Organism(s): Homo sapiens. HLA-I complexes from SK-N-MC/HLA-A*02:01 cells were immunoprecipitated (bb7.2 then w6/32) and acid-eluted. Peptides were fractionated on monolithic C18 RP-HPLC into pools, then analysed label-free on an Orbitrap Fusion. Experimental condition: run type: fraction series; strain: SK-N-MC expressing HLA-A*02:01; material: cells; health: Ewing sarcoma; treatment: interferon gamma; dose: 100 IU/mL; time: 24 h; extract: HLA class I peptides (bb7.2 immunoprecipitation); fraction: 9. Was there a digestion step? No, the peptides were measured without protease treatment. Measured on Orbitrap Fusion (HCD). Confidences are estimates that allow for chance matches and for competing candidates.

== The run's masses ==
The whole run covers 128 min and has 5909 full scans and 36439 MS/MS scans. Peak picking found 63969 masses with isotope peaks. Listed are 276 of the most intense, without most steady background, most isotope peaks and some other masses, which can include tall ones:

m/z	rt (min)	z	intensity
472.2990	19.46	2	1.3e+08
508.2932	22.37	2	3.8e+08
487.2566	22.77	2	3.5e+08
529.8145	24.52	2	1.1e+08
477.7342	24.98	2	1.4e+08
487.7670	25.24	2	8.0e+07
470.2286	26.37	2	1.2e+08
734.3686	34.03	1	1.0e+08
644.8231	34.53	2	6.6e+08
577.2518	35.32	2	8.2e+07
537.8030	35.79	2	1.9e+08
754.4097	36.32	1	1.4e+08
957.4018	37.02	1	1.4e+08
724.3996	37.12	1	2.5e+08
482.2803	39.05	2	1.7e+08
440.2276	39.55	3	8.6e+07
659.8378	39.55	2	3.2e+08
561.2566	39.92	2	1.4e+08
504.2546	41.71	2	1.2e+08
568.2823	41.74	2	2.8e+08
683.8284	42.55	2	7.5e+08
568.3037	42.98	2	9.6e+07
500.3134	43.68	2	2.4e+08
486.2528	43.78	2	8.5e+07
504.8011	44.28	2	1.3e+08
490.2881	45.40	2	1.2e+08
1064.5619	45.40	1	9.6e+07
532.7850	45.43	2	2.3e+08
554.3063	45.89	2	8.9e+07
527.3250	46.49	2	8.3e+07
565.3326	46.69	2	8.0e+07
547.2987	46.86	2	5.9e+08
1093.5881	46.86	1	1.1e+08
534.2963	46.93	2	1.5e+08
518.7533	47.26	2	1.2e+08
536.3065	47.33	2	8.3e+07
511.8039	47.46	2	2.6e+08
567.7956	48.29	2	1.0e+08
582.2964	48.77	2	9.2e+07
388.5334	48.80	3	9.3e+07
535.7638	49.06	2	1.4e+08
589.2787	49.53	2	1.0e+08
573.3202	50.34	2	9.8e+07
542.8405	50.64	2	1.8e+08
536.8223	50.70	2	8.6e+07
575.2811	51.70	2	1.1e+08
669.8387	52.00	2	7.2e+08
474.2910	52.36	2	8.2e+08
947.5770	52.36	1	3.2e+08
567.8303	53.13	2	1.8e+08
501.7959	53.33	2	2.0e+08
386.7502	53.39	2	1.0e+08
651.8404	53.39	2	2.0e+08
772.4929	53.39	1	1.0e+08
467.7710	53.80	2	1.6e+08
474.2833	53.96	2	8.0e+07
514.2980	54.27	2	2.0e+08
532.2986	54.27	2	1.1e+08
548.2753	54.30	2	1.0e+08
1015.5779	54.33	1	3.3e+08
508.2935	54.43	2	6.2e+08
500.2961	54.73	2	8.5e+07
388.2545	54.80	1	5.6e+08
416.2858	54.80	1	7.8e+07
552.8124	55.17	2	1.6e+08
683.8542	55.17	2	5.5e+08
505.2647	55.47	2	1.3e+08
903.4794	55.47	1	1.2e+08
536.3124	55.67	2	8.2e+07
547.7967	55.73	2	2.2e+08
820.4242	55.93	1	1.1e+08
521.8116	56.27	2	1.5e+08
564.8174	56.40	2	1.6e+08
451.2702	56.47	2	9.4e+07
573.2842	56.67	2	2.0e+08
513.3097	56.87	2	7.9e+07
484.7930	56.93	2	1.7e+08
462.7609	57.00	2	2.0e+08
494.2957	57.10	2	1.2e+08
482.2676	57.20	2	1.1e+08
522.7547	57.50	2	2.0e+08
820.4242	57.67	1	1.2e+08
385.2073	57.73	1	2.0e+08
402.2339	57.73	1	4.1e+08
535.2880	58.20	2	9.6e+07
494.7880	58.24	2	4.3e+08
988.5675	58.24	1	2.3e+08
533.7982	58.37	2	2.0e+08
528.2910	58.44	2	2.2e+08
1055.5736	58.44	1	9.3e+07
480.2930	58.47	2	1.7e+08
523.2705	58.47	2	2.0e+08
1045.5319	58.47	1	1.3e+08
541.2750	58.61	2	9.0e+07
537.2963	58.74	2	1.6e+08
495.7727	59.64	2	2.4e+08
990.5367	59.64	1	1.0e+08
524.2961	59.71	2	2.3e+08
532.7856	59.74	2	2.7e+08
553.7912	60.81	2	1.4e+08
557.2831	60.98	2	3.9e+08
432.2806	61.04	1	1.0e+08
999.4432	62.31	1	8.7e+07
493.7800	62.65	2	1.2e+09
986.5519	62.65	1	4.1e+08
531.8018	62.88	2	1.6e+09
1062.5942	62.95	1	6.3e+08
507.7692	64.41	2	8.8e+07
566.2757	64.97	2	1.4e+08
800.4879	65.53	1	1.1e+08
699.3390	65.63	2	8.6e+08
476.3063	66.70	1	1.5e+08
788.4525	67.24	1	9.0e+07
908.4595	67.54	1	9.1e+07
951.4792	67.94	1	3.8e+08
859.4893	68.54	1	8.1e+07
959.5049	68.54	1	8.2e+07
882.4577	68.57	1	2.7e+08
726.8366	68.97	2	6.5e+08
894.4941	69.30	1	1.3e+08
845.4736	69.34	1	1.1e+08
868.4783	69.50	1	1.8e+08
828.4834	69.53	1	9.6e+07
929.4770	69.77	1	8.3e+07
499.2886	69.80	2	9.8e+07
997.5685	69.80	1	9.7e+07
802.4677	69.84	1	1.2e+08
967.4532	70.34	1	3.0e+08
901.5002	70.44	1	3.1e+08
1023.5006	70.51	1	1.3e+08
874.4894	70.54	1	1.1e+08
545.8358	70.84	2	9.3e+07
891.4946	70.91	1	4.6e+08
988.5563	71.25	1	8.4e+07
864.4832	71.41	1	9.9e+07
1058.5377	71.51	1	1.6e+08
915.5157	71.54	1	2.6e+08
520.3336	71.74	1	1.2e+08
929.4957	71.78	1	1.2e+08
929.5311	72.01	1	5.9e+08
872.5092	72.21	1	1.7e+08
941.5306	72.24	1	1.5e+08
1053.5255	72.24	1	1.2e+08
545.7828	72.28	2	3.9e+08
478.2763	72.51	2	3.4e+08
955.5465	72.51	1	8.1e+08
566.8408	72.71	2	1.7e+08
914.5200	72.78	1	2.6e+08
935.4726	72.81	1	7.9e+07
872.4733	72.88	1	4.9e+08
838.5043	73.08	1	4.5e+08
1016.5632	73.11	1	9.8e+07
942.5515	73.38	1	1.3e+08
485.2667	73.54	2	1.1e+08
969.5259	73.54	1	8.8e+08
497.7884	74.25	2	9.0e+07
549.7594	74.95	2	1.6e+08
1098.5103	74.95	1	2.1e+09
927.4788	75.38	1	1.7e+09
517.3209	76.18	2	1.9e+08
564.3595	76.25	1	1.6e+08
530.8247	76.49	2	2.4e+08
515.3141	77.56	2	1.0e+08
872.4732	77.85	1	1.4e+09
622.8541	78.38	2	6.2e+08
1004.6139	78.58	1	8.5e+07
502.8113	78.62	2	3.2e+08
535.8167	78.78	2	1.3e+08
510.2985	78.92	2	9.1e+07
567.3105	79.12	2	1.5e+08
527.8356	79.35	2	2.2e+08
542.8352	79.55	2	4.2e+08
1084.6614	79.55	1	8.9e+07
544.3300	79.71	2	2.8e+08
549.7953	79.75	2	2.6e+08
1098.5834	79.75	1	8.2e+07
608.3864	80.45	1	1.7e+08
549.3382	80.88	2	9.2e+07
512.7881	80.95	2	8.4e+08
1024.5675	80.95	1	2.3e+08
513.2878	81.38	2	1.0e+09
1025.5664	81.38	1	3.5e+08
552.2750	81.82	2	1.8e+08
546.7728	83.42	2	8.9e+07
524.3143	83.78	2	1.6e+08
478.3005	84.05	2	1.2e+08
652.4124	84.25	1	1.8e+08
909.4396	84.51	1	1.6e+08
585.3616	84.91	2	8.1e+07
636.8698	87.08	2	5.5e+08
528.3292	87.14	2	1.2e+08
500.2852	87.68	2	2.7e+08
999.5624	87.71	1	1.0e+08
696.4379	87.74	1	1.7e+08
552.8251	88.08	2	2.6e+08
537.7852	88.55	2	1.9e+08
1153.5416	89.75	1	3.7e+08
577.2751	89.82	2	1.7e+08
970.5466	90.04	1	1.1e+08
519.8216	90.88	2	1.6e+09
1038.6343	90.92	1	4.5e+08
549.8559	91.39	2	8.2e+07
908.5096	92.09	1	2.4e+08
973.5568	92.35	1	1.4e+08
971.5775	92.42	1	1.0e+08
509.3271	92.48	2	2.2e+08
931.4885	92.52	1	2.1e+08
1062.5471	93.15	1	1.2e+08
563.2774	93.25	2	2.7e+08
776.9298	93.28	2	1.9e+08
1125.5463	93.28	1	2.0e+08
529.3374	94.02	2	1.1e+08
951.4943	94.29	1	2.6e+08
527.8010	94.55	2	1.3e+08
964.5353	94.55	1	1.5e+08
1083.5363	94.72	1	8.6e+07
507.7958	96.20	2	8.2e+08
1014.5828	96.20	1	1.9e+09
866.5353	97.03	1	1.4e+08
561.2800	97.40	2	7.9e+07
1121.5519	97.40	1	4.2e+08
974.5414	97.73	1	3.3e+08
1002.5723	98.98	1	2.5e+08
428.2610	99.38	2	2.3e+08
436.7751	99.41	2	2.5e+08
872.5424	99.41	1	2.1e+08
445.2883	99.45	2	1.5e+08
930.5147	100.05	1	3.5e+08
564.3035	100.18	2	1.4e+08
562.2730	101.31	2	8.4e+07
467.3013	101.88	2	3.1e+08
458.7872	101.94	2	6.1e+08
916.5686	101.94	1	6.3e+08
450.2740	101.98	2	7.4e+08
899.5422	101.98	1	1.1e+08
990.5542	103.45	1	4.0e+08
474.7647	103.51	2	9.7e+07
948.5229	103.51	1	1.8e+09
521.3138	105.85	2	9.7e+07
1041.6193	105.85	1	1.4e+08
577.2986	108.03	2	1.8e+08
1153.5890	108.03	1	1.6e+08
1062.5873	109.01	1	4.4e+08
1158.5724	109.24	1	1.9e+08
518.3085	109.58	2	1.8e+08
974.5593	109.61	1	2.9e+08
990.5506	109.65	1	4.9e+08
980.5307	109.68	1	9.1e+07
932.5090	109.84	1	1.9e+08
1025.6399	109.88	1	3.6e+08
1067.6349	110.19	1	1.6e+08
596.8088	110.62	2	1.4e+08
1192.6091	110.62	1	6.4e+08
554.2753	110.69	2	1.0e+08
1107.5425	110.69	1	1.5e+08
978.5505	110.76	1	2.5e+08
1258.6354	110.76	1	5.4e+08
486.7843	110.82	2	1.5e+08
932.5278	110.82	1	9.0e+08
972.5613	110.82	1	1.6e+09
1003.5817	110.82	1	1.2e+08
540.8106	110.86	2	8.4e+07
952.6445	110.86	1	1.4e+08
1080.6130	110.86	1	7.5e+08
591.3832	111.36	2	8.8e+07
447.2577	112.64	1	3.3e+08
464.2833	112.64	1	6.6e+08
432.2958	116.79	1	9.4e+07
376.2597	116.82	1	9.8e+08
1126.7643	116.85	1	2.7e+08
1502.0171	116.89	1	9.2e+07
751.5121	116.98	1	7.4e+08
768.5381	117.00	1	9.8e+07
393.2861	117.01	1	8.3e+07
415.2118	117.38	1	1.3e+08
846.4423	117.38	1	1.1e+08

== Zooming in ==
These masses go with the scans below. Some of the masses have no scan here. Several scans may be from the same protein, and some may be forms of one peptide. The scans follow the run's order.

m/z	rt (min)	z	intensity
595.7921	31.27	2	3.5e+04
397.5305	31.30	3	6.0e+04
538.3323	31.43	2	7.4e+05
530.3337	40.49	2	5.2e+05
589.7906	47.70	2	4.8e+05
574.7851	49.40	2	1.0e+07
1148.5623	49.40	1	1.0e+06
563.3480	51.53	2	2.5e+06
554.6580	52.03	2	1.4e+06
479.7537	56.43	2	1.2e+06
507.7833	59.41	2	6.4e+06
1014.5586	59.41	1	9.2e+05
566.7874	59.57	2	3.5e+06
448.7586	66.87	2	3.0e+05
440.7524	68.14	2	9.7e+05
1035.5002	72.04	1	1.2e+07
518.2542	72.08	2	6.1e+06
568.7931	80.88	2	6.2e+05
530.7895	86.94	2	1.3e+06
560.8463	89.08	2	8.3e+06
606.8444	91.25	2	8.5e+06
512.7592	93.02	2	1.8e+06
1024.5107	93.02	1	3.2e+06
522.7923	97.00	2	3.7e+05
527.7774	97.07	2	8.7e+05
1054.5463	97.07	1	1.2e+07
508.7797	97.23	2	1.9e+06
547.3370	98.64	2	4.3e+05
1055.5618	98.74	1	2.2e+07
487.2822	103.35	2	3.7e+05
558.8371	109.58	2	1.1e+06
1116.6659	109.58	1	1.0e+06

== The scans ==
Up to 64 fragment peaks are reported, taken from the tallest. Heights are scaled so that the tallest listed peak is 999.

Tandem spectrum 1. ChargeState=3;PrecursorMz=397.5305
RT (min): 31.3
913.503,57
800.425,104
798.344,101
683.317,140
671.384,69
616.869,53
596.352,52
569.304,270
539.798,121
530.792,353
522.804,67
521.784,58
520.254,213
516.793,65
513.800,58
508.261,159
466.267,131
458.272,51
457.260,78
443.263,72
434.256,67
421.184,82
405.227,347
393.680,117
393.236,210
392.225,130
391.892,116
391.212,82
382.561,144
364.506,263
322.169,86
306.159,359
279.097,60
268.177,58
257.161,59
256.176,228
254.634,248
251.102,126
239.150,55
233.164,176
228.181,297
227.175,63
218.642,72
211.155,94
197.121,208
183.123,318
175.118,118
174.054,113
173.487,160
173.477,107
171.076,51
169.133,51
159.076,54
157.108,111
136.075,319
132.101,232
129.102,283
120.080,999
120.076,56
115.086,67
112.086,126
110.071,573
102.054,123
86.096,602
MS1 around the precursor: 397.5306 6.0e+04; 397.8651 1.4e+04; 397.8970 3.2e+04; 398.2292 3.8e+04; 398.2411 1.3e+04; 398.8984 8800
Proposed sequence: RVHDYDMRV
ID confidence: 99%
Peak identities:
ion	m/z
immonium H	110.07
immonium R-NH3	112.09
b2-NH3++	120.08
immonium Y	136.08
b3++	197.12
a2+	228.18
b2-NH3+	239.15
int(DY-CO)	251.10
b4++	254.63
b2+	256.18
y2-NH3+	257.16
int(DY)	279.10
b3+	393.24
b6++	393.68
y3+	405.23
b4+	508.26
y4+	520.25
y5+	683.32
y6+	798.34

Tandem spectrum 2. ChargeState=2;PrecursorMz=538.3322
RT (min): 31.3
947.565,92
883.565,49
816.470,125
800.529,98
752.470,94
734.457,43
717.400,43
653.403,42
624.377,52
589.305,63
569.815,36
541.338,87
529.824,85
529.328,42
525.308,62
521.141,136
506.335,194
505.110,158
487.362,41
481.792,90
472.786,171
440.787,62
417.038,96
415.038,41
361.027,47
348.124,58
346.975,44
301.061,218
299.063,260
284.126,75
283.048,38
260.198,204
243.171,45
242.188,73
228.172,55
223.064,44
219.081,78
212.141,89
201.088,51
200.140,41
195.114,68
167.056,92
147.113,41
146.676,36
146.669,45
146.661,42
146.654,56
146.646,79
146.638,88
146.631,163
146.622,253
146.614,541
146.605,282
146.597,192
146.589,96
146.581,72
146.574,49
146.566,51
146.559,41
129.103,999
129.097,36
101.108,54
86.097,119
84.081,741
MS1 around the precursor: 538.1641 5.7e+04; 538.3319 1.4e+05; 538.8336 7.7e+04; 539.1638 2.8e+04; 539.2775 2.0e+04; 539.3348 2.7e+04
Proposed sequence: KM[Oxidation]AEIKVKL
ID confidence: 99%
Peak identities:
ion	m/z
immonium K-NH3	84.08
immonium L/I	86.10
a1+	101.11
b2-CH4SO+	212.14
y2-H2O+	242.19
y2-NH3+	243.17
y2+	260.20
b8++	472.79
y4+	487.36
prec-CH4SO++	506.34
b5-CH4SO+	525.31
prec-H2O++	529.33
prec-NH3++	529.82
b5+	589.31
b6-CH4SO+	653.40
b6+	717.40
b7-CH4SO+	752.47
y7+	800.53
b7+	816.47
y8-CH4SO+	883.57
y8+	947.57

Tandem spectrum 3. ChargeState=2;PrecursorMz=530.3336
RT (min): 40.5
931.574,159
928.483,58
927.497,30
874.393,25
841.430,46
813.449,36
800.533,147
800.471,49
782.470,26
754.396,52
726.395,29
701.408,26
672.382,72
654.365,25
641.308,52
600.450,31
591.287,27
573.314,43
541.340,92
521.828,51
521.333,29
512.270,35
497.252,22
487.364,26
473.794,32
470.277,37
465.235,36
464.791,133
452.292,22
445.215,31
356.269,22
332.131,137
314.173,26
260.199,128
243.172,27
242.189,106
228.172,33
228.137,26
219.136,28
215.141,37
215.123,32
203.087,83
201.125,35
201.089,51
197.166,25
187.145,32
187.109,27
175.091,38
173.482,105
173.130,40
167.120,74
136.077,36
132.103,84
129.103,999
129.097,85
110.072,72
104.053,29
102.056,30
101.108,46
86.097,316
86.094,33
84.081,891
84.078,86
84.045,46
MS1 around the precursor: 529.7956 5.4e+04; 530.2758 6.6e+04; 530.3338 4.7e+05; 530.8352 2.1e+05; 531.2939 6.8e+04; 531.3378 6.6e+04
Compared with scan 2, the neutral mass is about 16.00 Da lighter. The peaks in common include scan 2's y2+, y4+ and y7+. Moved by the same mass, divided by the ion's charge: that scan's b5+ to 573.31, b6+ to 701.41, b7+ to 800.47, b8++ to 464.79, y8+ to 931.57.
Proposed sequence: KMAEIKVKL
ID confidence: 99%
Peak identities:
ion	m/z
immonium E-H2O	84.05
immonium K-NH3	84.08
immonium L/I	86.10
a1+	101.11
immonium E	102.06
immonium M	104.05
y1+	132.10
y2-H2O+	242.19
y2-NH3+	243.17
y2+	260.20
int(AEI)	314.17
int(MAE)	332.13
int(KVK)	356.27
int(MAEI)	445.22
b8++	464.79
y4+	487.36
prec-H2O++	521.33
prec-NH3++	521.83
b5+	573.31
y5+	600.45
b6+	701.41
b7-H2O+	782.47
b7+	800.47
y7+	800.53
y8+	931.57

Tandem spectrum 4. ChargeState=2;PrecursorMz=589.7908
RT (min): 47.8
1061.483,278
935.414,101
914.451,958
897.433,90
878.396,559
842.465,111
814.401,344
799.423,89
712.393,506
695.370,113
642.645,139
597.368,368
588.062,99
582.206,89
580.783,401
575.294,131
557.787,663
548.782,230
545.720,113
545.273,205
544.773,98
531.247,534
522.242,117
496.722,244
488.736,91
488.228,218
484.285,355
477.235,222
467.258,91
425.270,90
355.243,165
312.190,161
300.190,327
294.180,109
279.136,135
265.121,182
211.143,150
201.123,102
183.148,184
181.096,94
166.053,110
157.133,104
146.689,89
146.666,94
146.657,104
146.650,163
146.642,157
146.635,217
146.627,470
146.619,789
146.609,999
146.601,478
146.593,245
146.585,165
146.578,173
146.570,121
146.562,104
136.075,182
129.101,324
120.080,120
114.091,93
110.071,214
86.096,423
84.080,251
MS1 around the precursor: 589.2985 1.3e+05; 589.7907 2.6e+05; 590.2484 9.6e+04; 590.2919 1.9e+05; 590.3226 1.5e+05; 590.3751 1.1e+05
Proposed sequence: RVVELDSDM[Oxidation]V
ID confidence: 99%
Peak identities:
ion	m/z
immonium L/I	86.10
y2-CH4SO+	201.12
y2+	265.12
b3+	355.24
b4-NH3+	467.26
b4+	484.29
b9-H2O++	522.24
b9++	531.25
prec-CH4SO++	557.79
prec-H2O++	580.78
y5+	582.21
b5+	597.37
b6-NH3+	695.37
b6+	712.39
b7+	799.42
b8-NH3+	897.43
b8+	914.45
b9+	1061.48

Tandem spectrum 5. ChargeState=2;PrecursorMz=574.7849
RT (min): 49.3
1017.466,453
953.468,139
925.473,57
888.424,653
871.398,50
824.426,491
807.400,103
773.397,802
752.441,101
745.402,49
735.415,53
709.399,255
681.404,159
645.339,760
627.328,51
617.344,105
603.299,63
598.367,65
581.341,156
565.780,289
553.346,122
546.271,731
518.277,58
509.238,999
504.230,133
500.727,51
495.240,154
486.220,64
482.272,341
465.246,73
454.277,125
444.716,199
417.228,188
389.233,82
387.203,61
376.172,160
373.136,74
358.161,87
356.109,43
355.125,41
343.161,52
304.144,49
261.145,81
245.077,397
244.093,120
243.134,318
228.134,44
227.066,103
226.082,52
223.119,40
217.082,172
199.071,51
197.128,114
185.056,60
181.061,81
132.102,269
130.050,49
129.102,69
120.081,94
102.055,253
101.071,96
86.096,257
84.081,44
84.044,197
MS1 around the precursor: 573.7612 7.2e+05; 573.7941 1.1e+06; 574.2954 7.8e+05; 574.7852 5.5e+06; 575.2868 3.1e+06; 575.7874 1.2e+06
Proposed sequence: RM[Oxidation]IEVQDEL
ID confidence: 99%
Peak identities:
ion	m/z
immonium E-H2O	84.04
immonium L/I	86.10
immonium Q	101.07
immonium E	102.06
y1+	132.10
int(DE-CO)	217.08
int(DE-H2O)	227.07
int(VQ)	228.13
y2-H2O+	243.13
int(QD)	244.09
int(DE)	245.08
y2+	261.15
b2+	304.14
int(VQD)	343.16
int(QDE-H2O)	355.13
y3-H2O+	358.16
int(QDE)	373.14
y3+	376.17
b6++	387.20
a3+	389.23
b3+	417.23
b7++	444.72
b4-CH4SO+	482.27
y4-H2O+	486.22
b8-NH3++	500.73
y4+	504.23
b8++	509.24
a4+	518.28
b4+	546.27
prec-H2O++	565.78
b5-CH4SO+	581.34
y5+	603.30
a5+	617.34
b5-H2O+	627.33
b5+	645.34
b6-CH4SO+	709.40
a6+	745.40
b6+	773.40
b7-CH4SO+	824.43
b7-NH3+	871.40
b7+	888.42
b8-CH4SO+	953.47
b8+	1017.47

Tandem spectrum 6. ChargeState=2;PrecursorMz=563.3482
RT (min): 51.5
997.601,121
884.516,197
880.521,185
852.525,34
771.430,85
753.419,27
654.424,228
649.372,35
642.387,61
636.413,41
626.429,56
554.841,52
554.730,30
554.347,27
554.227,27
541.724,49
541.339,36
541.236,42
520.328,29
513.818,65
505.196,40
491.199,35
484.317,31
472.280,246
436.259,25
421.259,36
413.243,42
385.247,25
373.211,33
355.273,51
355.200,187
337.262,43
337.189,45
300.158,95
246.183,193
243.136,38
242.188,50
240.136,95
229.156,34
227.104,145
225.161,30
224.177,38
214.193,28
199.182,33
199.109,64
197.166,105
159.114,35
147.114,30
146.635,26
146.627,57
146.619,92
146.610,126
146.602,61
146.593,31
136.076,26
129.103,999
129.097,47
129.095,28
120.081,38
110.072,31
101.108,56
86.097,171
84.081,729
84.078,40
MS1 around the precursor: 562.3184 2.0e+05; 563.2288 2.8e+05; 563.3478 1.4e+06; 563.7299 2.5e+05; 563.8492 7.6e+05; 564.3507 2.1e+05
Proposed sequence: KLIEGLPEKV
ID confidence: 99%
Peak identities:
ion	m/z
immonium K-NH3	84.08
immonium L/I	86.10
a1+	101.11
a2+	214.19
b2-H2O+	224.18
b2-NH3+	225.16
y2-NH3+	229.16
b2+	242.19
y2+	246.18
int(IEG)	300.16
int(PEK-H2O)	337.19
b3-H2O+	337.26
int(PEK)	355.20
b3+	355.27
int(LIEG)	413.24
y4+	472.28
b4+	484.32
b5+	541.34
prec-H2O++	554.35
prec-NH3++	554.84
a6+	626.43
b6-H2O+	636.41
y6+	642.39
b6+	654.42
y7-H2O+	753.42
y7+	771.43
a8+	852.53
b8+	880.52
y8+	884.52
y9+	997.60

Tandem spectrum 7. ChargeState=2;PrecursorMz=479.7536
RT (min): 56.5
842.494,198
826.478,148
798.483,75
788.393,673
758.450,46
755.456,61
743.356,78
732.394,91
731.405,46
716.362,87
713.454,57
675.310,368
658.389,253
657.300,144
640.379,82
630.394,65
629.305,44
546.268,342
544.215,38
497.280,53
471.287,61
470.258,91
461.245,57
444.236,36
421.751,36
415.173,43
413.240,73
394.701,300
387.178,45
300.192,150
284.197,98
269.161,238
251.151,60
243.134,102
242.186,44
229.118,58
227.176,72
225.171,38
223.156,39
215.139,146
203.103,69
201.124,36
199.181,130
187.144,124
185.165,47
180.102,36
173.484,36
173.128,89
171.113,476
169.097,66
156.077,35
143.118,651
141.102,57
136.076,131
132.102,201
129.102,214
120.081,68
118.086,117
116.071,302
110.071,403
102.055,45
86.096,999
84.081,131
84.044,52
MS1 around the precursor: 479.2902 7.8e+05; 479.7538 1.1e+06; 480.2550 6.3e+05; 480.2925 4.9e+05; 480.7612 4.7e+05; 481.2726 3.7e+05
Proposed sequence: AVLEGGYHL
ID confidence: 99%
Peak identities:
ion	m/z
immonium E-H2O	84.04
immonium L/I	86.10
immonium E	102.06
immonium H	110.07
y1+	132.10
immonium Y	136.08
a2+	143.12
b2+	171.11
int(LE-CO)	215.14
int(LE)	243.13
y2-H2O+	251.15
y2+	269.16
b3+	284.20
y7++	394.70
b4+	413.24
int(GGYH)	415.17
y8++	444.24
b5+	470.26
y5+	546.27
y6-H2O+	657.30
y6+	675.31
y7+	788.39

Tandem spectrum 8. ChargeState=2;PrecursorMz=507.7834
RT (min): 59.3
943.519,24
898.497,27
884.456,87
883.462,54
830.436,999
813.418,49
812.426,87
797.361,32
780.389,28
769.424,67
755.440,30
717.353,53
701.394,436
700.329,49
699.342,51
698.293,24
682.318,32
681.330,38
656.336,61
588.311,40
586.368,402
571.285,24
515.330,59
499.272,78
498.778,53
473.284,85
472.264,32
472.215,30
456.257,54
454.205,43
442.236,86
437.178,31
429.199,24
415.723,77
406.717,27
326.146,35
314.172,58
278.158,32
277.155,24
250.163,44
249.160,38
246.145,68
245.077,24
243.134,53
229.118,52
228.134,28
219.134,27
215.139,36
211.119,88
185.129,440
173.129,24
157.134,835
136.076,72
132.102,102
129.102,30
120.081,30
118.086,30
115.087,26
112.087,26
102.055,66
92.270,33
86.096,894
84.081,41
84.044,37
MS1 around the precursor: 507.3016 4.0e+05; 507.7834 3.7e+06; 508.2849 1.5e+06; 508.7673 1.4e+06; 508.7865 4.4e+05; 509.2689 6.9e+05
Proposed sequence: ALEDARINL
ID confidence: 99%
Peak identities:
ion	m/z
immonium E-H2O	84.04
immonium L/I	86.10
immonium E	102.06
immonium R-NH3	112.09
y1+	132.10
a2+	157.13
b2+	185.13
int(LE-CO)	215.14
y2-H2O+	228.13
y2-NH3+	229.12
int(LE)	243.13
int(ED)	245.08
y2+	246.15
b3+	314.17
y7-H2O++	406.72
y7++	415.72
b4+	429.20
b8++	442.24
int(DARI)	456.26
int(EDAR)	472.22
y8++	472.26
prec-H2O++	498.78
prec-NH3++	499.27
y4+	515.33
y5+	586.37
b6+	656.34
y6+	701.39
b7+	769.42
y7-H2O+	812.43
y7-NH3+	813.42
y7+	830.44
b8+	883.46
y8+	943.52

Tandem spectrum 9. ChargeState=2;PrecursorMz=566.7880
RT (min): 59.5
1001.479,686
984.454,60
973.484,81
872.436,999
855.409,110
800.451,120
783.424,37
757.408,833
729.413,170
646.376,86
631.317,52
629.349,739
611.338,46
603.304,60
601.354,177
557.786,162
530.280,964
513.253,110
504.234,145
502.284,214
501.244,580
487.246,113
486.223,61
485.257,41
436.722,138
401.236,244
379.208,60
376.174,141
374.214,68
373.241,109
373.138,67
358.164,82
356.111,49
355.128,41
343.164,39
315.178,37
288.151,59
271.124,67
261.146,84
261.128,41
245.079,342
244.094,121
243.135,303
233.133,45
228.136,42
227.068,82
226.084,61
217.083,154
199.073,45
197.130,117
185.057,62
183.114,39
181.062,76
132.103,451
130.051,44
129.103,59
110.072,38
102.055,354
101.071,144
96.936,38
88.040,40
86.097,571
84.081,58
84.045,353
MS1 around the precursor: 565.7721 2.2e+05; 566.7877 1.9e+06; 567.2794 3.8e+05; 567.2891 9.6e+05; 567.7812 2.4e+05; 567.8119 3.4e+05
Relative to scan 5, this peptide measures about 15.99 Da lighter. Recurring here: that scan's y1+, y2+, y3+, y4+ and y5+. Moved by the same mass: that scan's b2+ to 288.15, b3+ to 401.24, b4+ to 530.28, b5+ to 629.35, b6+ to 757.41.
Proposed sequence: RMIEVQDEL
ID confidence: 99%
Peak identities:
ion	m/z
immonium E-H2O	84.05
immonium L/I	86.10
immonium D	88.04
immonium Q	101.07
immonium E	102.06
y1+	132.10
int(DE-CO)	217.08
int(DE-H2O)	227.07
int(VQ)	228.14
y2-H2O+	243.14
int(QD)	244.09
int(DE)	245.08
y2+	261.15
b2-NH3+	271.12
b2+	288.15
b5++	315.18
int(VQD)	343.16
int(QDE-H2O)	355.13
y3-H2O+	358.16
int(QDE)	373.14
a3+	373.24
y3+	376.17
b6++	379.21
b3+	401.24
b7++	436.72
y4-H2O+	486.22
b8++	501.24
a4+	502.28
y4+	504.23
b4-NH3+	513.25
b4+	530.28
prec-H2O++	557.79
a5+	601.35
y5+	603.30
b5-H2O+	611.34
b5+	629.35
a6+	729.41
b6+	757.41
b7-NH3+	855.41
b7+	872.44
a8+	973.48
b8-NH3+	984.45
b8+	1001.48

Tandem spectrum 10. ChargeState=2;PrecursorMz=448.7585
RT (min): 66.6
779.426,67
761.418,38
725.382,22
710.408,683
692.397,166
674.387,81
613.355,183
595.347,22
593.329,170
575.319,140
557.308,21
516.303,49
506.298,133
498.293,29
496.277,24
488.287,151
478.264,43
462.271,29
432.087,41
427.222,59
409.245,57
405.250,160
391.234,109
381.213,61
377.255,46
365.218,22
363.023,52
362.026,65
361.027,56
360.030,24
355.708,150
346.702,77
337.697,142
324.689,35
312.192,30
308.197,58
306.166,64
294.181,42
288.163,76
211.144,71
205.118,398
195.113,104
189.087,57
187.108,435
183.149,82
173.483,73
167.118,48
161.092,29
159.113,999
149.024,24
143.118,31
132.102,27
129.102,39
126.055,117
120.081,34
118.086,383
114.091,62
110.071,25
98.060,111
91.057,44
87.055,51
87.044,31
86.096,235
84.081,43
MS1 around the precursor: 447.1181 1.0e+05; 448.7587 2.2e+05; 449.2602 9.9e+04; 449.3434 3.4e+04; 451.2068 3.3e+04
Proposed sequence: SVPPPLTSV
ID confidence: 99%
Peak identities:
ion	m/z
immonium L/I	86.10
y1+	118.09
a2+	159.11
int(TS-CO)	161.09
int(PP-CO)	167.12
int(PL-CO)	183.15
b2+	187.11
int(TS)	189.09
int(PP)	195.11
y2+	205.12
int(PL)	211.14
int(VPP)	294.18
y3+	306.17
int(PPL)	308.20
int(PLT)	312.19
b4+	381.21
int(VPPP)	391.23
int(PPPL)	405.25
int(PPLT)	409.25
b5+	478.26
int(PPLTS)	496.28
y5-H2O+	498.29
int(PPPLT)	506.30
y5+	516.30
int(PPPLTS)	593.33
y6-H2O+	595.35
y6+	613.36
b7-H2O+	674.39
b7+	692.40
y7+	710.41
b8-H2O+	761.42
b8+	779.43

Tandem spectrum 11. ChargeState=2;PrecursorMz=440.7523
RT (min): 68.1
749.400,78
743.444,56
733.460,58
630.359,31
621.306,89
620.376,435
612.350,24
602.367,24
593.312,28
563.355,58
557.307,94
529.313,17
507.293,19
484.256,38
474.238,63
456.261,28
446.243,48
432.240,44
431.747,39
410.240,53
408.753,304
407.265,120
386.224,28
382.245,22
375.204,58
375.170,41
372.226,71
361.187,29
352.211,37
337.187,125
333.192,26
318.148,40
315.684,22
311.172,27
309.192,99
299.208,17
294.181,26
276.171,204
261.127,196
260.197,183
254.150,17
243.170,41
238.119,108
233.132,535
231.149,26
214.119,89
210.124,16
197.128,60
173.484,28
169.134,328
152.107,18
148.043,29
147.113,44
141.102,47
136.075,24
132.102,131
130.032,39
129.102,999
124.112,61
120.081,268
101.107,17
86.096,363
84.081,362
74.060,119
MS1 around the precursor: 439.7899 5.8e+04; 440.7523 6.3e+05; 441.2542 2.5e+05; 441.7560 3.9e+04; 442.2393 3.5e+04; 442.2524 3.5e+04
Proposed sequence: M[Oxidation]LGGVFKI
ID confidence: 99%
Peak identities:
ion	m/z
immonium K-NH3	84.08
immonium L/I	86.10
immonium K	101.11
immonium F	120.08
y1+	132.10
b2-CH4SO+	197.13
int(GGV)	214.12
a2+	233.13
y2-NH3+	243.17
b3-CH4SO+	254.15
y2+	260.20
b2+	261.13
int(FK)	276.17
b4-CH4SO+	311.17
b3+	318.15
int(GGVF)	361.19
b4+	375.17
b7++	375.20
y3+	407.27
prec-CH4SO++	408.75
b5-CH4SO+	410.24
prec-H2O++	431.75
prec-NH3++	432.24
a5+	446.24
b5+	474.24
b6-CH4SO+	557.31
y5+	563.36
a6+	593.31
y6+	620.38
b6+	621.31
y7+	733.46
b7+	749.40

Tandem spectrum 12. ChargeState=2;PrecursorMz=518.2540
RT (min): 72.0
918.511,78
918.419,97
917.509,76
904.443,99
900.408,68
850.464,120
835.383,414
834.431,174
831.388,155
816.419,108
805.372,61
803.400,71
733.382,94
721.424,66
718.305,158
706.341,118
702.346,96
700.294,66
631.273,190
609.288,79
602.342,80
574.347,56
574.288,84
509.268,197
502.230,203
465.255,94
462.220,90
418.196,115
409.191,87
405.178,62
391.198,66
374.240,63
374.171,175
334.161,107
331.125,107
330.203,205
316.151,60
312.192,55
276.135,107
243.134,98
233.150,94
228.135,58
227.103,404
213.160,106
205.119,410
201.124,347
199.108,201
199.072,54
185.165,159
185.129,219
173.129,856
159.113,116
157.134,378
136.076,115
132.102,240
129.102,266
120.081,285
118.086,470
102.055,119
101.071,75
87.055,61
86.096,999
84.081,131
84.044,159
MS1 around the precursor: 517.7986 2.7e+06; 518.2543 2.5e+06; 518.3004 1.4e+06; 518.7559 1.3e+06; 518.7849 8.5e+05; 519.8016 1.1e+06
Proposed sequence: SLPEFQESV
ID confidence: 99%
Peak identities:
ion	m/z
immonium E-H2O	84.04
immonium L/I	86.10
immonium Q	101.07
immonium E	102.06
y1+	118.09
immonium F	120.08
a2+	173.13
int(PE-CO)	199.11
b2+	201.12
y2+	205.12
int(PE)	227.10
int(FQ)	276.14
y3-H2O+	316.15
y3+	334.16
int(PEF)	374.17
int(EFQ)	405.18
y4+	462.22
int(PEFQ)	502.23
b5+	574.29
y5+	609.29
int(PEFQE)	631.27
b6+	702.35
int(PEFQES)	718.31
b7+	831.39
y7+	835.38
b8-H2O+	900.41
b8+	918.42
Probable second peptide in the scan: ALESFLKQV/2 at m/z 517.80, with b2+ 185.13, y3+ 374.24, y6+ 721.42, y7+ 850.46, b8+ 917.51

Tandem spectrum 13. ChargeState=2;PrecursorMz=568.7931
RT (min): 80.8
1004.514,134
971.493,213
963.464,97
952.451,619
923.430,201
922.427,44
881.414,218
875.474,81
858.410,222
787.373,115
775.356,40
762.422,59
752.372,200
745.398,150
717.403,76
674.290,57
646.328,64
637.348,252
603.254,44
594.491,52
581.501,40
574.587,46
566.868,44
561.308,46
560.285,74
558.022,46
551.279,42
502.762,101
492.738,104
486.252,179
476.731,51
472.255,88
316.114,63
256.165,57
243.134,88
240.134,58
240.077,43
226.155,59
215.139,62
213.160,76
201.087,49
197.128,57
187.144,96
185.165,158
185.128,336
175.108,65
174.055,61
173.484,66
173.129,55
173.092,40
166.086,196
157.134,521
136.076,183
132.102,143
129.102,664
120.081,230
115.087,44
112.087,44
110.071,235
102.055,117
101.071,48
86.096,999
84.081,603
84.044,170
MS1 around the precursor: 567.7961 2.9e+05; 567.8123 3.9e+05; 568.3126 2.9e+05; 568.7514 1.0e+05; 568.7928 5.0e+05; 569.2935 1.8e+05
Proposed sequence: ALAEDMRAIF
ID confidence: 99%
Peak identities:
ion	m/z
immonium E-H2O	84.04
immonium L/I	86.10
immonium E	102.06
immonium R-NH3	112.09
immonium F	120.08
a2+	157.13
y1+	166.09
int(AE-CO)	173.09
b2+	185.13
int(AE)	201.09
b3+	256.17
int(AED)	316.11
y8++	476.73
b9++	486.25
y5+	637.35
y6+	752.37
b7+	787.37
b8+	858.41
y7+	881.41
y8+	952.45
b9+	971.49

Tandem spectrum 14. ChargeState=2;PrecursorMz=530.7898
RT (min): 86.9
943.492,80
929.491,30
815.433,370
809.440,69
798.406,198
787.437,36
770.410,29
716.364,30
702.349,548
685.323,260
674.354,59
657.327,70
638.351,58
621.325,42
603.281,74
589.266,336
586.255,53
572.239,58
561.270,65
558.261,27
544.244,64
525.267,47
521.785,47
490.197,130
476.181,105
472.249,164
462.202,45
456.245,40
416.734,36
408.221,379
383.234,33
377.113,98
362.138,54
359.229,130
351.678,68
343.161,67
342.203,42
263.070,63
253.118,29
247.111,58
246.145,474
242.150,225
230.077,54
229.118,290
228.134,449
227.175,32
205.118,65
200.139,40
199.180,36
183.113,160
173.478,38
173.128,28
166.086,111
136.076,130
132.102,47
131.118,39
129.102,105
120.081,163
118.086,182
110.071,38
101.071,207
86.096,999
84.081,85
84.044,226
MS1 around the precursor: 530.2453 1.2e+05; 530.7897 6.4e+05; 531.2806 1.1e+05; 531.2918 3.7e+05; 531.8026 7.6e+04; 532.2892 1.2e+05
Proposed sequence: VM[Oxidation]DNLLIQV
ID confidence: 99%
Peak identities:
ion	m/z
immonium Q-NH3	84.04
immonium L/I	86.10
immonium Q	101.07
y1+	118.09
b2-CH4SO+	183.11
int(LL-CO)	199.18
int(LL)	227.18
y2-H2O+	228.13
y2-NH3+	229.12
int(DN)	230.08
int(IQ)	242.15
y2+	246.15
b2+	247.11
int(M[Oxidation]D)	263.07
y3-NH3+	342.20
int(DNL)	343.16
y3+	359.23
b3+	362.14
int(M[Oxidation]DN)	377.11
int(DNLL)	456.25
b4+	476.18
int(M[Oxidation]DNL)	490.20
prec-H2O++	521.79
b5-CH4SO+	525.27
a5+	561.27
b5-NH3+	572.24
b5+	589.27
b6-CH4SO+	638.35
a6+	674.35
b6-NH3+	685.32
b6+	702.35
a7+	787.44
b7-NH3+	798.41
b7+	815.43
b8+	943.49

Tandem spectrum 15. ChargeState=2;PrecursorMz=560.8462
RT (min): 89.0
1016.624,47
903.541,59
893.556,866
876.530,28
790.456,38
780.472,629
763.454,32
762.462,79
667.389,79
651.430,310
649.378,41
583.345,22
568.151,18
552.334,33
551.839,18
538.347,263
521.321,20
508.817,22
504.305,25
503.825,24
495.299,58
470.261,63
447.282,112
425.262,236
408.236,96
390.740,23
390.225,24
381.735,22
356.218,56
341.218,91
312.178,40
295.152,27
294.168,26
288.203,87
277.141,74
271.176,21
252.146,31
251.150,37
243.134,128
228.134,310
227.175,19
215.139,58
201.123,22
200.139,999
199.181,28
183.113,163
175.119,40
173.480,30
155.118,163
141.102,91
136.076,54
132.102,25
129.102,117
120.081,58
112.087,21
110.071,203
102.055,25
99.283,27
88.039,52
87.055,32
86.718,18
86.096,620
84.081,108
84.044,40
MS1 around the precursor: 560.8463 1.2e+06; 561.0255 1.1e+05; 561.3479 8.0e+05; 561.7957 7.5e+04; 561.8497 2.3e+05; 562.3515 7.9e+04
Proposed sequence: NILELLHRL
ID confidence: 99%
Peak identities:
ion	m/z
immonium E-H2O	84.04
immonium L/I	86.10
a1+	87.06
immonium E	102.06
immonium H	110.07
immonium R-NH3	112.09
y1+	132.10
int(IL-CO)	199.18
a2+	200.14
int(LE-CO)	215.14
int(IL)	227.18
b2+	228.13
int(LE)	243.13
int(LH)	251.15
y2-NH3+	271.18
y2+	288.20
int(HR)	294.17
b3+	341.22
int(ILE)	356.22
y6-H2O++	381.74
y6++	390.74
y3-NH3+	408.24
y3+	425.26
y7++	447.28
b4+	470.26
b8++	495.30
y8++	503.83
y4-NH3+	521.32
y4+	538.35
prec-H2O++	551.84
prec-NH3++	552.33
b5+	583.35
y5+	651.43
y6-H2O+	762.46
y6-NH3+	763.45
y6+	780.47
y7-NH3+	876.53
y7+	893.56

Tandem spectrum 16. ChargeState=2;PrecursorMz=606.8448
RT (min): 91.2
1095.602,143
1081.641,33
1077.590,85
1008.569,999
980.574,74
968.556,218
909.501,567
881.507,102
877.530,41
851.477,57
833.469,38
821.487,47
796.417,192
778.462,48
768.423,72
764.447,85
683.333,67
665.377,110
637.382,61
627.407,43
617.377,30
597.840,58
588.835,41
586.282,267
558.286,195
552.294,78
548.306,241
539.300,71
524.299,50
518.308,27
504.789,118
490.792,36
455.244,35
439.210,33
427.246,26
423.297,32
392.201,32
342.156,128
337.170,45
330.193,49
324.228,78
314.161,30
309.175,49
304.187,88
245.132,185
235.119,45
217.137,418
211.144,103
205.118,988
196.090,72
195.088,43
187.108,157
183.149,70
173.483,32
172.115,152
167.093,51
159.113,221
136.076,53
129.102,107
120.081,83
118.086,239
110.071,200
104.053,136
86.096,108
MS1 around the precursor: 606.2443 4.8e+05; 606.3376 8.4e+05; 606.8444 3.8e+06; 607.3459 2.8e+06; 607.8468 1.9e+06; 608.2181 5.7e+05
Proposed sequence: MLFGHPLLVSV
ID confidence: 99%
Peak identities:
ion	m/z
immonium L/I	86.10
immonium M	104.05
immonium H	110.07
y1+	118.09
immonium F	120.08
int(GH-CO)	167.09
int(PL-CO)	183.15
y2-H2O+	187.11
int(GH)	195.09
y2+	205.12
int(PL)	211.14
a2+	217.14
int(HP)	235.12
b2+	245.13
y3+	304.19
int(PLL)	324.23
int(FGH)	342.16
b3+	392.20
int(PLLV)	423.30
int(FGHP)	439.21
b9++	504.79
b10-H2O++	539.30
b10++	548.31
a5+	558.29
b5+	586.28
prec-H2O++	597.84
y6+	627.41
b6+	683.33
a7+	768.42
b7+	796.42
y8+	821.49
a8+	881.51
b8+	909.50
y9+	968.56
a9+	980.57
b9+	1008.57
b10-H2O+	1077.59
y10+	1081.64
b10+	1095.60

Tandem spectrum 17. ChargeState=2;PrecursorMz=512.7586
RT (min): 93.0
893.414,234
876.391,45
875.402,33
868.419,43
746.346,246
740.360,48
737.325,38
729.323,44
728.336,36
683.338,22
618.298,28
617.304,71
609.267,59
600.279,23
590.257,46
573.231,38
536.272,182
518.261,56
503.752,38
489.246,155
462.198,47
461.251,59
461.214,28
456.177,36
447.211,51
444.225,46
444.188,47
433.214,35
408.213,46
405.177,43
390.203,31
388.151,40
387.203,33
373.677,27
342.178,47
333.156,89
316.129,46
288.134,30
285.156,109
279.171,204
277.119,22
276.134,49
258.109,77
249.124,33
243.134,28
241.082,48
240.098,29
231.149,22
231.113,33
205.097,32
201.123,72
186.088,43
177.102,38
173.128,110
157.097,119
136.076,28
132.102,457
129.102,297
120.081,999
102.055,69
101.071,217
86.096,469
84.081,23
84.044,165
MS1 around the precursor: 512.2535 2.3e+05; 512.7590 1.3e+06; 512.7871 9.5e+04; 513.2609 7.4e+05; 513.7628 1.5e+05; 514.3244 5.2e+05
Proposed sequence: GVQGFQEFL
ID confidence: 99%
Peak identities:
ion	m/z
immonium E-H2O	84.04
immonium L/I	86.10
immonium Q	101.07
immonium E	102.06
immonium F	120.08
a2+	129.10
y1+	132.10
b2+	157.10
int(GF-CO)	177.10
int(QG)	186.09
int(GF)	205.10
int(QE-H2O)	240.10
int(EF-CO)	249.12
int(QE)	258.11
int(FQ)	276.13
int(EF)	277.12
y2+	279.17
b3+	285.16
int(QGF)	333.16
b4+	342.18
y3-H2O+	390.20
int(FQE)	405.18
y3+	408.21
int(QGFQ)	461.21
a5+	461.25
int(GFQE)	462.20
b5+	489.25
prec-H2O++	503.75
y4-H2O+	518.26
y4+	536.27
b6-NH3+	600.28
b6+	617.30
y5+	683.34
b7-H2O+	728.34
b7-NH3+	729.32
y6+	740.36
b7+	746.35
y7+	868.42
b8-H2O+	875.40
b8-NH3+	876.39
b8+	893.41

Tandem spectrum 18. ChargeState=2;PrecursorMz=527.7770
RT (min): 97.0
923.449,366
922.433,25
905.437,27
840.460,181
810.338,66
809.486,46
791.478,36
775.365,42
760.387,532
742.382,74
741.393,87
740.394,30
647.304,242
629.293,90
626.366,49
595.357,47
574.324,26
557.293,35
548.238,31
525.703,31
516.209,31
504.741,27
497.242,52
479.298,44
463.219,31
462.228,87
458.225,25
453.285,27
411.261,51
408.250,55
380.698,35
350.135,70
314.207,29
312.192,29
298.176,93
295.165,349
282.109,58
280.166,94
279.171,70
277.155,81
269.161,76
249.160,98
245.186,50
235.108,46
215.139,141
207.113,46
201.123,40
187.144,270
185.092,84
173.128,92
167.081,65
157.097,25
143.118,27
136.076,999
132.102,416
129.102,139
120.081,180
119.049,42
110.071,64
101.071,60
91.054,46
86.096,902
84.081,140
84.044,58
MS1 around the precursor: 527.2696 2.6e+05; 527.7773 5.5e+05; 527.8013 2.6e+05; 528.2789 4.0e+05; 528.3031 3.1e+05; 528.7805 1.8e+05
Proposed sequence: YADPSILYI
ID confidence: 99%
Peak identities:
ion	m/z
immonium L/I	86.10
y1+	132.10
immonium Y	136.08
int(PS-CO)	157.10
int(PS-H2O)	167.08
int(PS)	185.09
a2+	207.11
b2+	235.11
y2-H2O+	277.16
int(PSI-H2O)	280.17
y2+	295.17
int(PSI)	298.18
int(SIL)	314.21
b3+	350.14
y3+	408.25
int(PSIL)	411.26
b5-H2O+	516.21
int(PSILY)	574.32
b6-H2O+	629.29
b6+	647.30
b7-H2O+	742.38
b7+	760.39
b8-H2O+	905.44
b8+	923.45
Probable second peptide in the scan: SLQEVAM[Oxidation]FL/2 at m/z 527.27, with b2+ 201.12, y2+ 279.17, b4+ 458.23, y4+ 497.24, b5+ 557.29, b7+ 775.37, b8+ 922.43

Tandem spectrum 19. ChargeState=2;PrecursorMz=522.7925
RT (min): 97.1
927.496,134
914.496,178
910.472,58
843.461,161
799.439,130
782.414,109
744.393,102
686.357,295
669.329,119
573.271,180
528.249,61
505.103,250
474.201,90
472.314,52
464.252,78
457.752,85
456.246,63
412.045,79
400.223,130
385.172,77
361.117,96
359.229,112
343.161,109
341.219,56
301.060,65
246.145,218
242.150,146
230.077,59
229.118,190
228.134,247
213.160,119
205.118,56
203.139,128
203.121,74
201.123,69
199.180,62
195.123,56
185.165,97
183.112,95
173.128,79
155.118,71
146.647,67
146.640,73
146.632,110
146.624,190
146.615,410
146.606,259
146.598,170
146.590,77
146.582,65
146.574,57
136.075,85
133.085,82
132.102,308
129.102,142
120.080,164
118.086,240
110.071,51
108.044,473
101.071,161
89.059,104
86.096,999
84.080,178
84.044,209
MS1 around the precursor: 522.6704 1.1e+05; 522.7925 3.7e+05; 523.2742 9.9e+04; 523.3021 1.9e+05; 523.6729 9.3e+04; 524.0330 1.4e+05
Proposed sequence: LMEAQLLQV
ID confidence: 80%
Not ruled out: VMDNLLIQV (5%); other (15%)
Peak identities (best match):
ion	m/z
immonium E-H2O	84.04
immonium L/I	86.10
immonium Q	101.07
y1+	118.09
y2-H2O+	228.13
y2-NH3+	229.12
y2+	246.15
y3-H2O+	341.22
y3+	359.23
y4+	472.31
b5+	573.27
b6-NH3+	669.33
b6+	686.36
b7-NH3+	782.41
b7+	799.44
b8-NH3+	910.47
b8+	927.50

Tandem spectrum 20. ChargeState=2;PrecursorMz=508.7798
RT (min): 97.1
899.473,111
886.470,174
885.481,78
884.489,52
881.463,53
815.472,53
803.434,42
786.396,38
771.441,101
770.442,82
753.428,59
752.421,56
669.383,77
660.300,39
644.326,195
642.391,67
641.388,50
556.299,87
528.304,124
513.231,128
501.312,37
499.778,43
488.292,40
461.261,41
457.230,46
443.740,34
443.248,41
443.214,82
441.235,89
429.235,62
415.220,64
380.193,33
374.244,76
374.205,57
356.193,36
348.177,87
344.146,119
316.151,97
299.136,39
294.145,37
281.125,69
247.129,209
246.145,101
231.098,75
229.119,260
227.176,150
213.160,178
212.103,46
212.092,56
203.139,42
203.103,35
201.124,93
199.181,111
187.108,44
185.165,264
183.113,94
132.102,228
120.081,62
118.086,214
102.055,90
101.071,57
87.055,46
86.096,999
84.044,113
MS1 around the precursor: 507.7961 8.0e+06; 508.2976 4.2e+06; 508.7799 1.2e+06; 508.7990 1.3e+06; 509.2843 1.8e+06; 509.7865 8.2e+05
Proposed sequence: VLDDILTEV
ID confidence: 99%
Peak identities:
ion	m/z
immonium E-H2O	84.04
immonium L/I	86.10
immonium E	102.06
y1+	118.09
a2+	185.17
int(IL-CO)	199.18
int(TE-CO)	203.10
b2+	213.16
int(IL)	227.18
y2-H2O+	229.12
int(TE)	231.10
y2+	247.13
int(LDD)	344.15
y3+	348.18
b4+	443.21
y4-H2O+	443.25
int(LDDI)	457.23
y4+	461.26
prec-H2O++	499.78
b5+	556.30
b6+	669.38
b7-H2O+	752.42
y7-H2O+	786.40
b8-H2O+	881.46
b8+	899.47
Probable second peptide in the scan: VLSDIIQNL/2 at m/z 507.80, with y1+ 132.10, y2+ 246.15, y3+ 374.21, b4+ 415.22, b5+ 528.30, b6+ 641.39

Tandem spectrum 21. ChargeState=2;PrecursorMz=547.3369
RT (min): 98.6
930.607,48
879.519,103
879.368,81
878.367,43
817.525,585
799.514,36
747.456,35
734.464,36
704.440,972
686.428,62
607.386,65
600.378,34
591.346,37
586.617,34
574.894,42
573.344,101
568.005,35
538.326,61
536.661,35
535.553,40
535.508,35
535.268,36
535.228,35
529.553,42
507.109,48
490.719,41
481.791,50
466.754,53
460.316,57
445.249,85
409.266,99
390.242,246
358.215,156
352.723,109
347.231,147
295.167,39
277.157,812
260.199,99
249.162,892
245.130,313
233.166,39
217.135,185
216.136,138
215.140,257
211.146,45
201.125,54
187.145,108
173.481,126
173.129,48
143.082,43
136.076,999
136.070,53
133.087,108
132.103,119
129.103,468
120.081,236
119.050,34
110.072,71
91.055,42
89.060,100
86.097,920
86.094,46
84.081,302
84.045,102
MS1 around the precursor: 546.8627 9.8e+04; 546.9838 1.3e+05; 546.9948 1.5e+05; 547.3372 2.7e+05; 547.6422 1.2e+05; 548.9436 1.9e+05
Proposed sequence: YLLPFISKL
ID confidence: 99%
Peak identities:
ion	m/z
immonium K-NH3	84.08
immonium L/I	86.10
immonium F	120.08
y1+	132.10
immonium Y	136.08
int(IS-CO)	173.13
int(IS)	201.13
int(LP)	211.15
int(SK)	216.14
int(PF-CO)	217.14
int(PF)	245.13
a2+	249.16
y2+	260.20
b2+	277.16
y3+	347.23
y6++	352.72
int(LPF)	358.22
b3+	390.24
y7++	409.27
int(PFIS)	445.25
y4+	460.32
b8++	481.79
int(PFISK)	573.34
y5+	607.39
y6-H2O+	686.43
y6+	704.44
b6+	747.46
y7-H2O+	799.51
y7+	817.53
y8+	930.61

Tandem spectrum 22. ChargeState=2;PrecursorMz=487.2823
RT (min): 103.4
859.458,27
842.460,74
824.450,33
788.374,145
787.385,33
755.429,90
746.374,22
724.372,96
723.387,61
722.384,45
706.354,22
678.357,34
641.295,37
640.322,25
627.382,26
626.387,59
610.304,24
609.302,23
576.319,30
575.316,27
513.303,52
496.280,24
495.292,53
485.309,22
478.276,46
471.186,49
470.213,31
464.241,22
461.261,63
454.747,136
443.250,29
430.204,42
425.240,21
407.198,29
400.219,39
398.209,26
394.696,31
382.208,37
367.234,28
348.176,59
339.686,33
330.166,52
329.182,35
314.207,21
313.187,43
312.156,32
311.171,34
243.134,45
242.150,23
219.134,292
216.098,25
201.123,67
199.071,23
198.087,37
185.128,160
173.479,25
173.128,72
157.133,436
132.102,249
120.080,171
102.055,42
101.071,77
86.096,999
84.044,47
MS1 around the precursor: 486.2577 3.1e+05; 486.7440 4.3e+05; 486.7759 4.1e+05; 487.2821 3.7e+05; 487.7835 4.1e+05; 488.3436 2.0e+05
Proposed sequence: ALQSLLESL
ID confidence: 99%
Peak identities:
ion	m/z
immonium E-H2O	84.04
immonium L/I	86.10
immonium Q	101.07
immonium E	102.06
y1+	132.10
a2+	157.13
b2+	185.13
int(QS-H2O)	198.09
y2-H2O+	201.12
int(QS)	216.10
y2+	219.13
int(LQ)	242.15
int(LE)	243.13
int(LQS-H2O)	311.17
b3+	313.19
int(SLL)	314.21
int(LQS)	329.18
y3-H2O+	330.17
y3+	348.18
b4-H2O+	382.21
b4+	400.22
y4-H2O+	443.25
y4+	461.26
prec-H2O++	478.28
a5+	485.31
b5-H2O+	495.29
b5-NH3+	496.28
b5+	513.30
b6+	626.39
b7+	755.43
b8-H2O+	824.45
b8+	842.46

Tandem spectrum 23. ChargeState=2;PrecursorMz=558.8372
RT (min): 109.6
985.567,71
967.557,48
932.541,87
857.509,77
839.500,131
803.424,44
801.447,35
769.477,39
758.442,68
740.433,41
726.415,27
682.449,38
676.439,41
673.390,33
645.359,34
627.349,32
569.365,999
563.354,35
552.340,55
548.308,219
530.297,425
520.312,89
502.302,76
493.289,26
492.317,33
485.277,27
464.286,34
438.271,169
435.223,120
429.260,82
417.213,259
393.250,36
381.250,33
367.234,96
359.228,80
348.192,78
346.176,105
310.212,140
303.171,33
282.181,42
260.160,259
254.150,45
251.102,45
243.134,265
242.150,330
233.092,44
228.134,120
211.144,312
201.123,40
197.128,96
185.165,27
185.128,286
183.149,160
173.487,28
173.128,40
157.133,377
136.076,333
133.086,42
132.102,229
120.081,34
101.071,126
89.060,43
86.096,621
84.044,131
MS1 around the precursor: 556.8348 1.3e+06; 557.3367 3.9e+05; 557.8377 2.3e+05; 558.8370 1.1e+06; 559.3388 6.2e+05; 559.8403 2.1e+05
Proposed sequence: ALYSIPLVQL
ID confidence: 99%
Peak identities:
ion	m/z
immonium Q-NH3	84.04
immonium L/I	86.10
immonium Q	101.07
y1+	132.10
immonium Y	136.08
a2+	157.13
int(SI-CO)	173.13
int(IP-CO)	183.15
b2+	185.13
int(SI)	201.12
int(IP)	211.14
int(VQ)	228.13
int(YS-H2O)	233.09
y2-H2O+	242.15
y2-NH3+	243.13
int(YS)	251.10
y2+	260.16
int(PLV)	310.21
b3+	348.19
y3+	359.23
b4-H2O+	417.21
b4+	435.22
int(PLVQ)	438.27
a5+	520.31
b5-H2O+	530.30
b5+	548.31
y5-NH3+	552.34
y5+	569.37
b6-H2O+	627.35
b6+	645.36
y6+	682.45
b7-H2O+	740.43
b7+	758.44
y7+	769.48
b8-H2O+	839.50
b8+	857.51
y8+	932.54
b9-H2O+	967.56
b9+	985.57

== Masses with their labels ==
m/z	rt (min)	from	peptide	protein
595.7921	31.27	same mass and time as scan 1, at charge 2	RVHDYDMRV	YTHDC1
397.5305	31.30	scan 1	RVHDYDMRV	YTHDC1
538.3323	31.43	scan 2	KM[Oxidation]AEIKVKL	NCAPG
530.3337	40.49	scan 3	KMAEIKVKL	NCAPG
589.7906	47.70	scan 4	RVVELDSDM[Oxidation]V	NUP98
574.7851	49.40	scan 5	RM[Oxidation]IEVQDEL	CENPU
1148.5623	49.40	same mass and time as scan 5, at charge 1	RM[Oxidation]IEVQDEL	CENPU
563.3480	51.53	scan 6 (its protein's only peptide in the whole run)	KLIEGLPEKV	MRPL37 (rests on one peptide)
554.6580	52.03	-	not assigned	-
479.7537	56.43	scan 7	AVLEGGYHL	HDAC10
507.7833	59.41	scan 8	ALEDARINL	NCAPG
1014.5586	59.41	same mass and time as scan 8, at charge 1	ALEDARINL	NCAPG
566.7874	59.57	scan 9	RMIEVQDEL	CENPU
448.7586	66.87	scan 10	SVPPPLTSV	NUP98
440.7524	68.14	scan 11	M[Oxidation]LGGVFKI	YTHDC1
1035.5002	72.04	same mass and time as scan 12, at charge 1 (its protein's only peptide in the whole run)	SLPEFQESV	NIN (rests on one peptide)
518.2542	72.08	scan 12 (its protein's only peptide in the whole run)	SLPEFQESV	NIN (rests on one peptide)
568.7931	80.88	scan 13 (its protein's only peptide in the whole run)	ALAEDMRAIF	ABHD8 (rests on one peptide)
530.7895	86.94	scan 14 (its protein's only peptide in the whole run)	VM[Oxidation]DNLLIQV	TYW5 (rests on one peptide)
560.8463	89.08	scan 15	NILELLHRL	NCAPG
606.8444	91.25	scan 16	MLFGHPLLVSV	USP11
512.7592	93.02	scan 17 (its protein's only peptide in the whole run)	GVQGFQEFL	FAM120C (rests on one peptide)
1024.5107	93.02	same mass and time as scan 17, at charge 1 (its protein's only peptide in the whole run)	GVQGFQEFL	FAM120C (rests on one peptide)
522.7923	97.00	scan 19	LMEAQLLQV (uncertain)	-
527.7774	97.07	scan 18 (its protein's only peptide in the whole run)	YADPSILYI	HDAC9 (rests on one peptide)
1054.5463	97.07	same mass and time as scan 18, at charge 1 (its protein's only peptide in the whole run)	YADPSILYI	HDAC9 (rests on one peptide)
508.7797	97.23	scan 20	VLDDILTEV	YTHDC1
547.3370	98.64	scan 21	YLLPFISKL	LTN1
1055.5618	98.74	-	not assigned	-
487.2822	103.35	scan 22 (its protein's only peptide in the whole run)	ALQSLLESL	CYRIA (rests on one peptide)
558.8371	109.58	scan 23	ALYSIPLVQL	LTN1
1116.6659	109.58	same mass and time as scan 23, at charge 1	ALYSIPLVQL	LTN1

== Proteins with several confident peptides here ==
- Scans 1, 11 and 20: 3 peptides of YTH domain-containing protein 1 (YTHDC1, Q96MU7). These scans cover residues 15-23, 438-445 and 652-660 of its 727 residues.
- Scans 2, 3, 8 and 15: 3 peptides of Condensin complex subunit 3 (NCAPG, Q9BPX3). These scans cover residues 280-288, 491-499 and 527-535 of its 1015 residues.
- Scans 4 and 10: 2 peptides of Nuclear pore complex protein Nup98-Nup96 (NUP98, P52948). These scans cover residues 942-951 and 1086-1094 of its 1817 residues.
- Scans 21 and 23: 2 peptides of E3 ubiquitin-protein ligase listerin (LTN1, O94822). These scans cover residues 362-370 and 1263-1272 of its 1766 residues.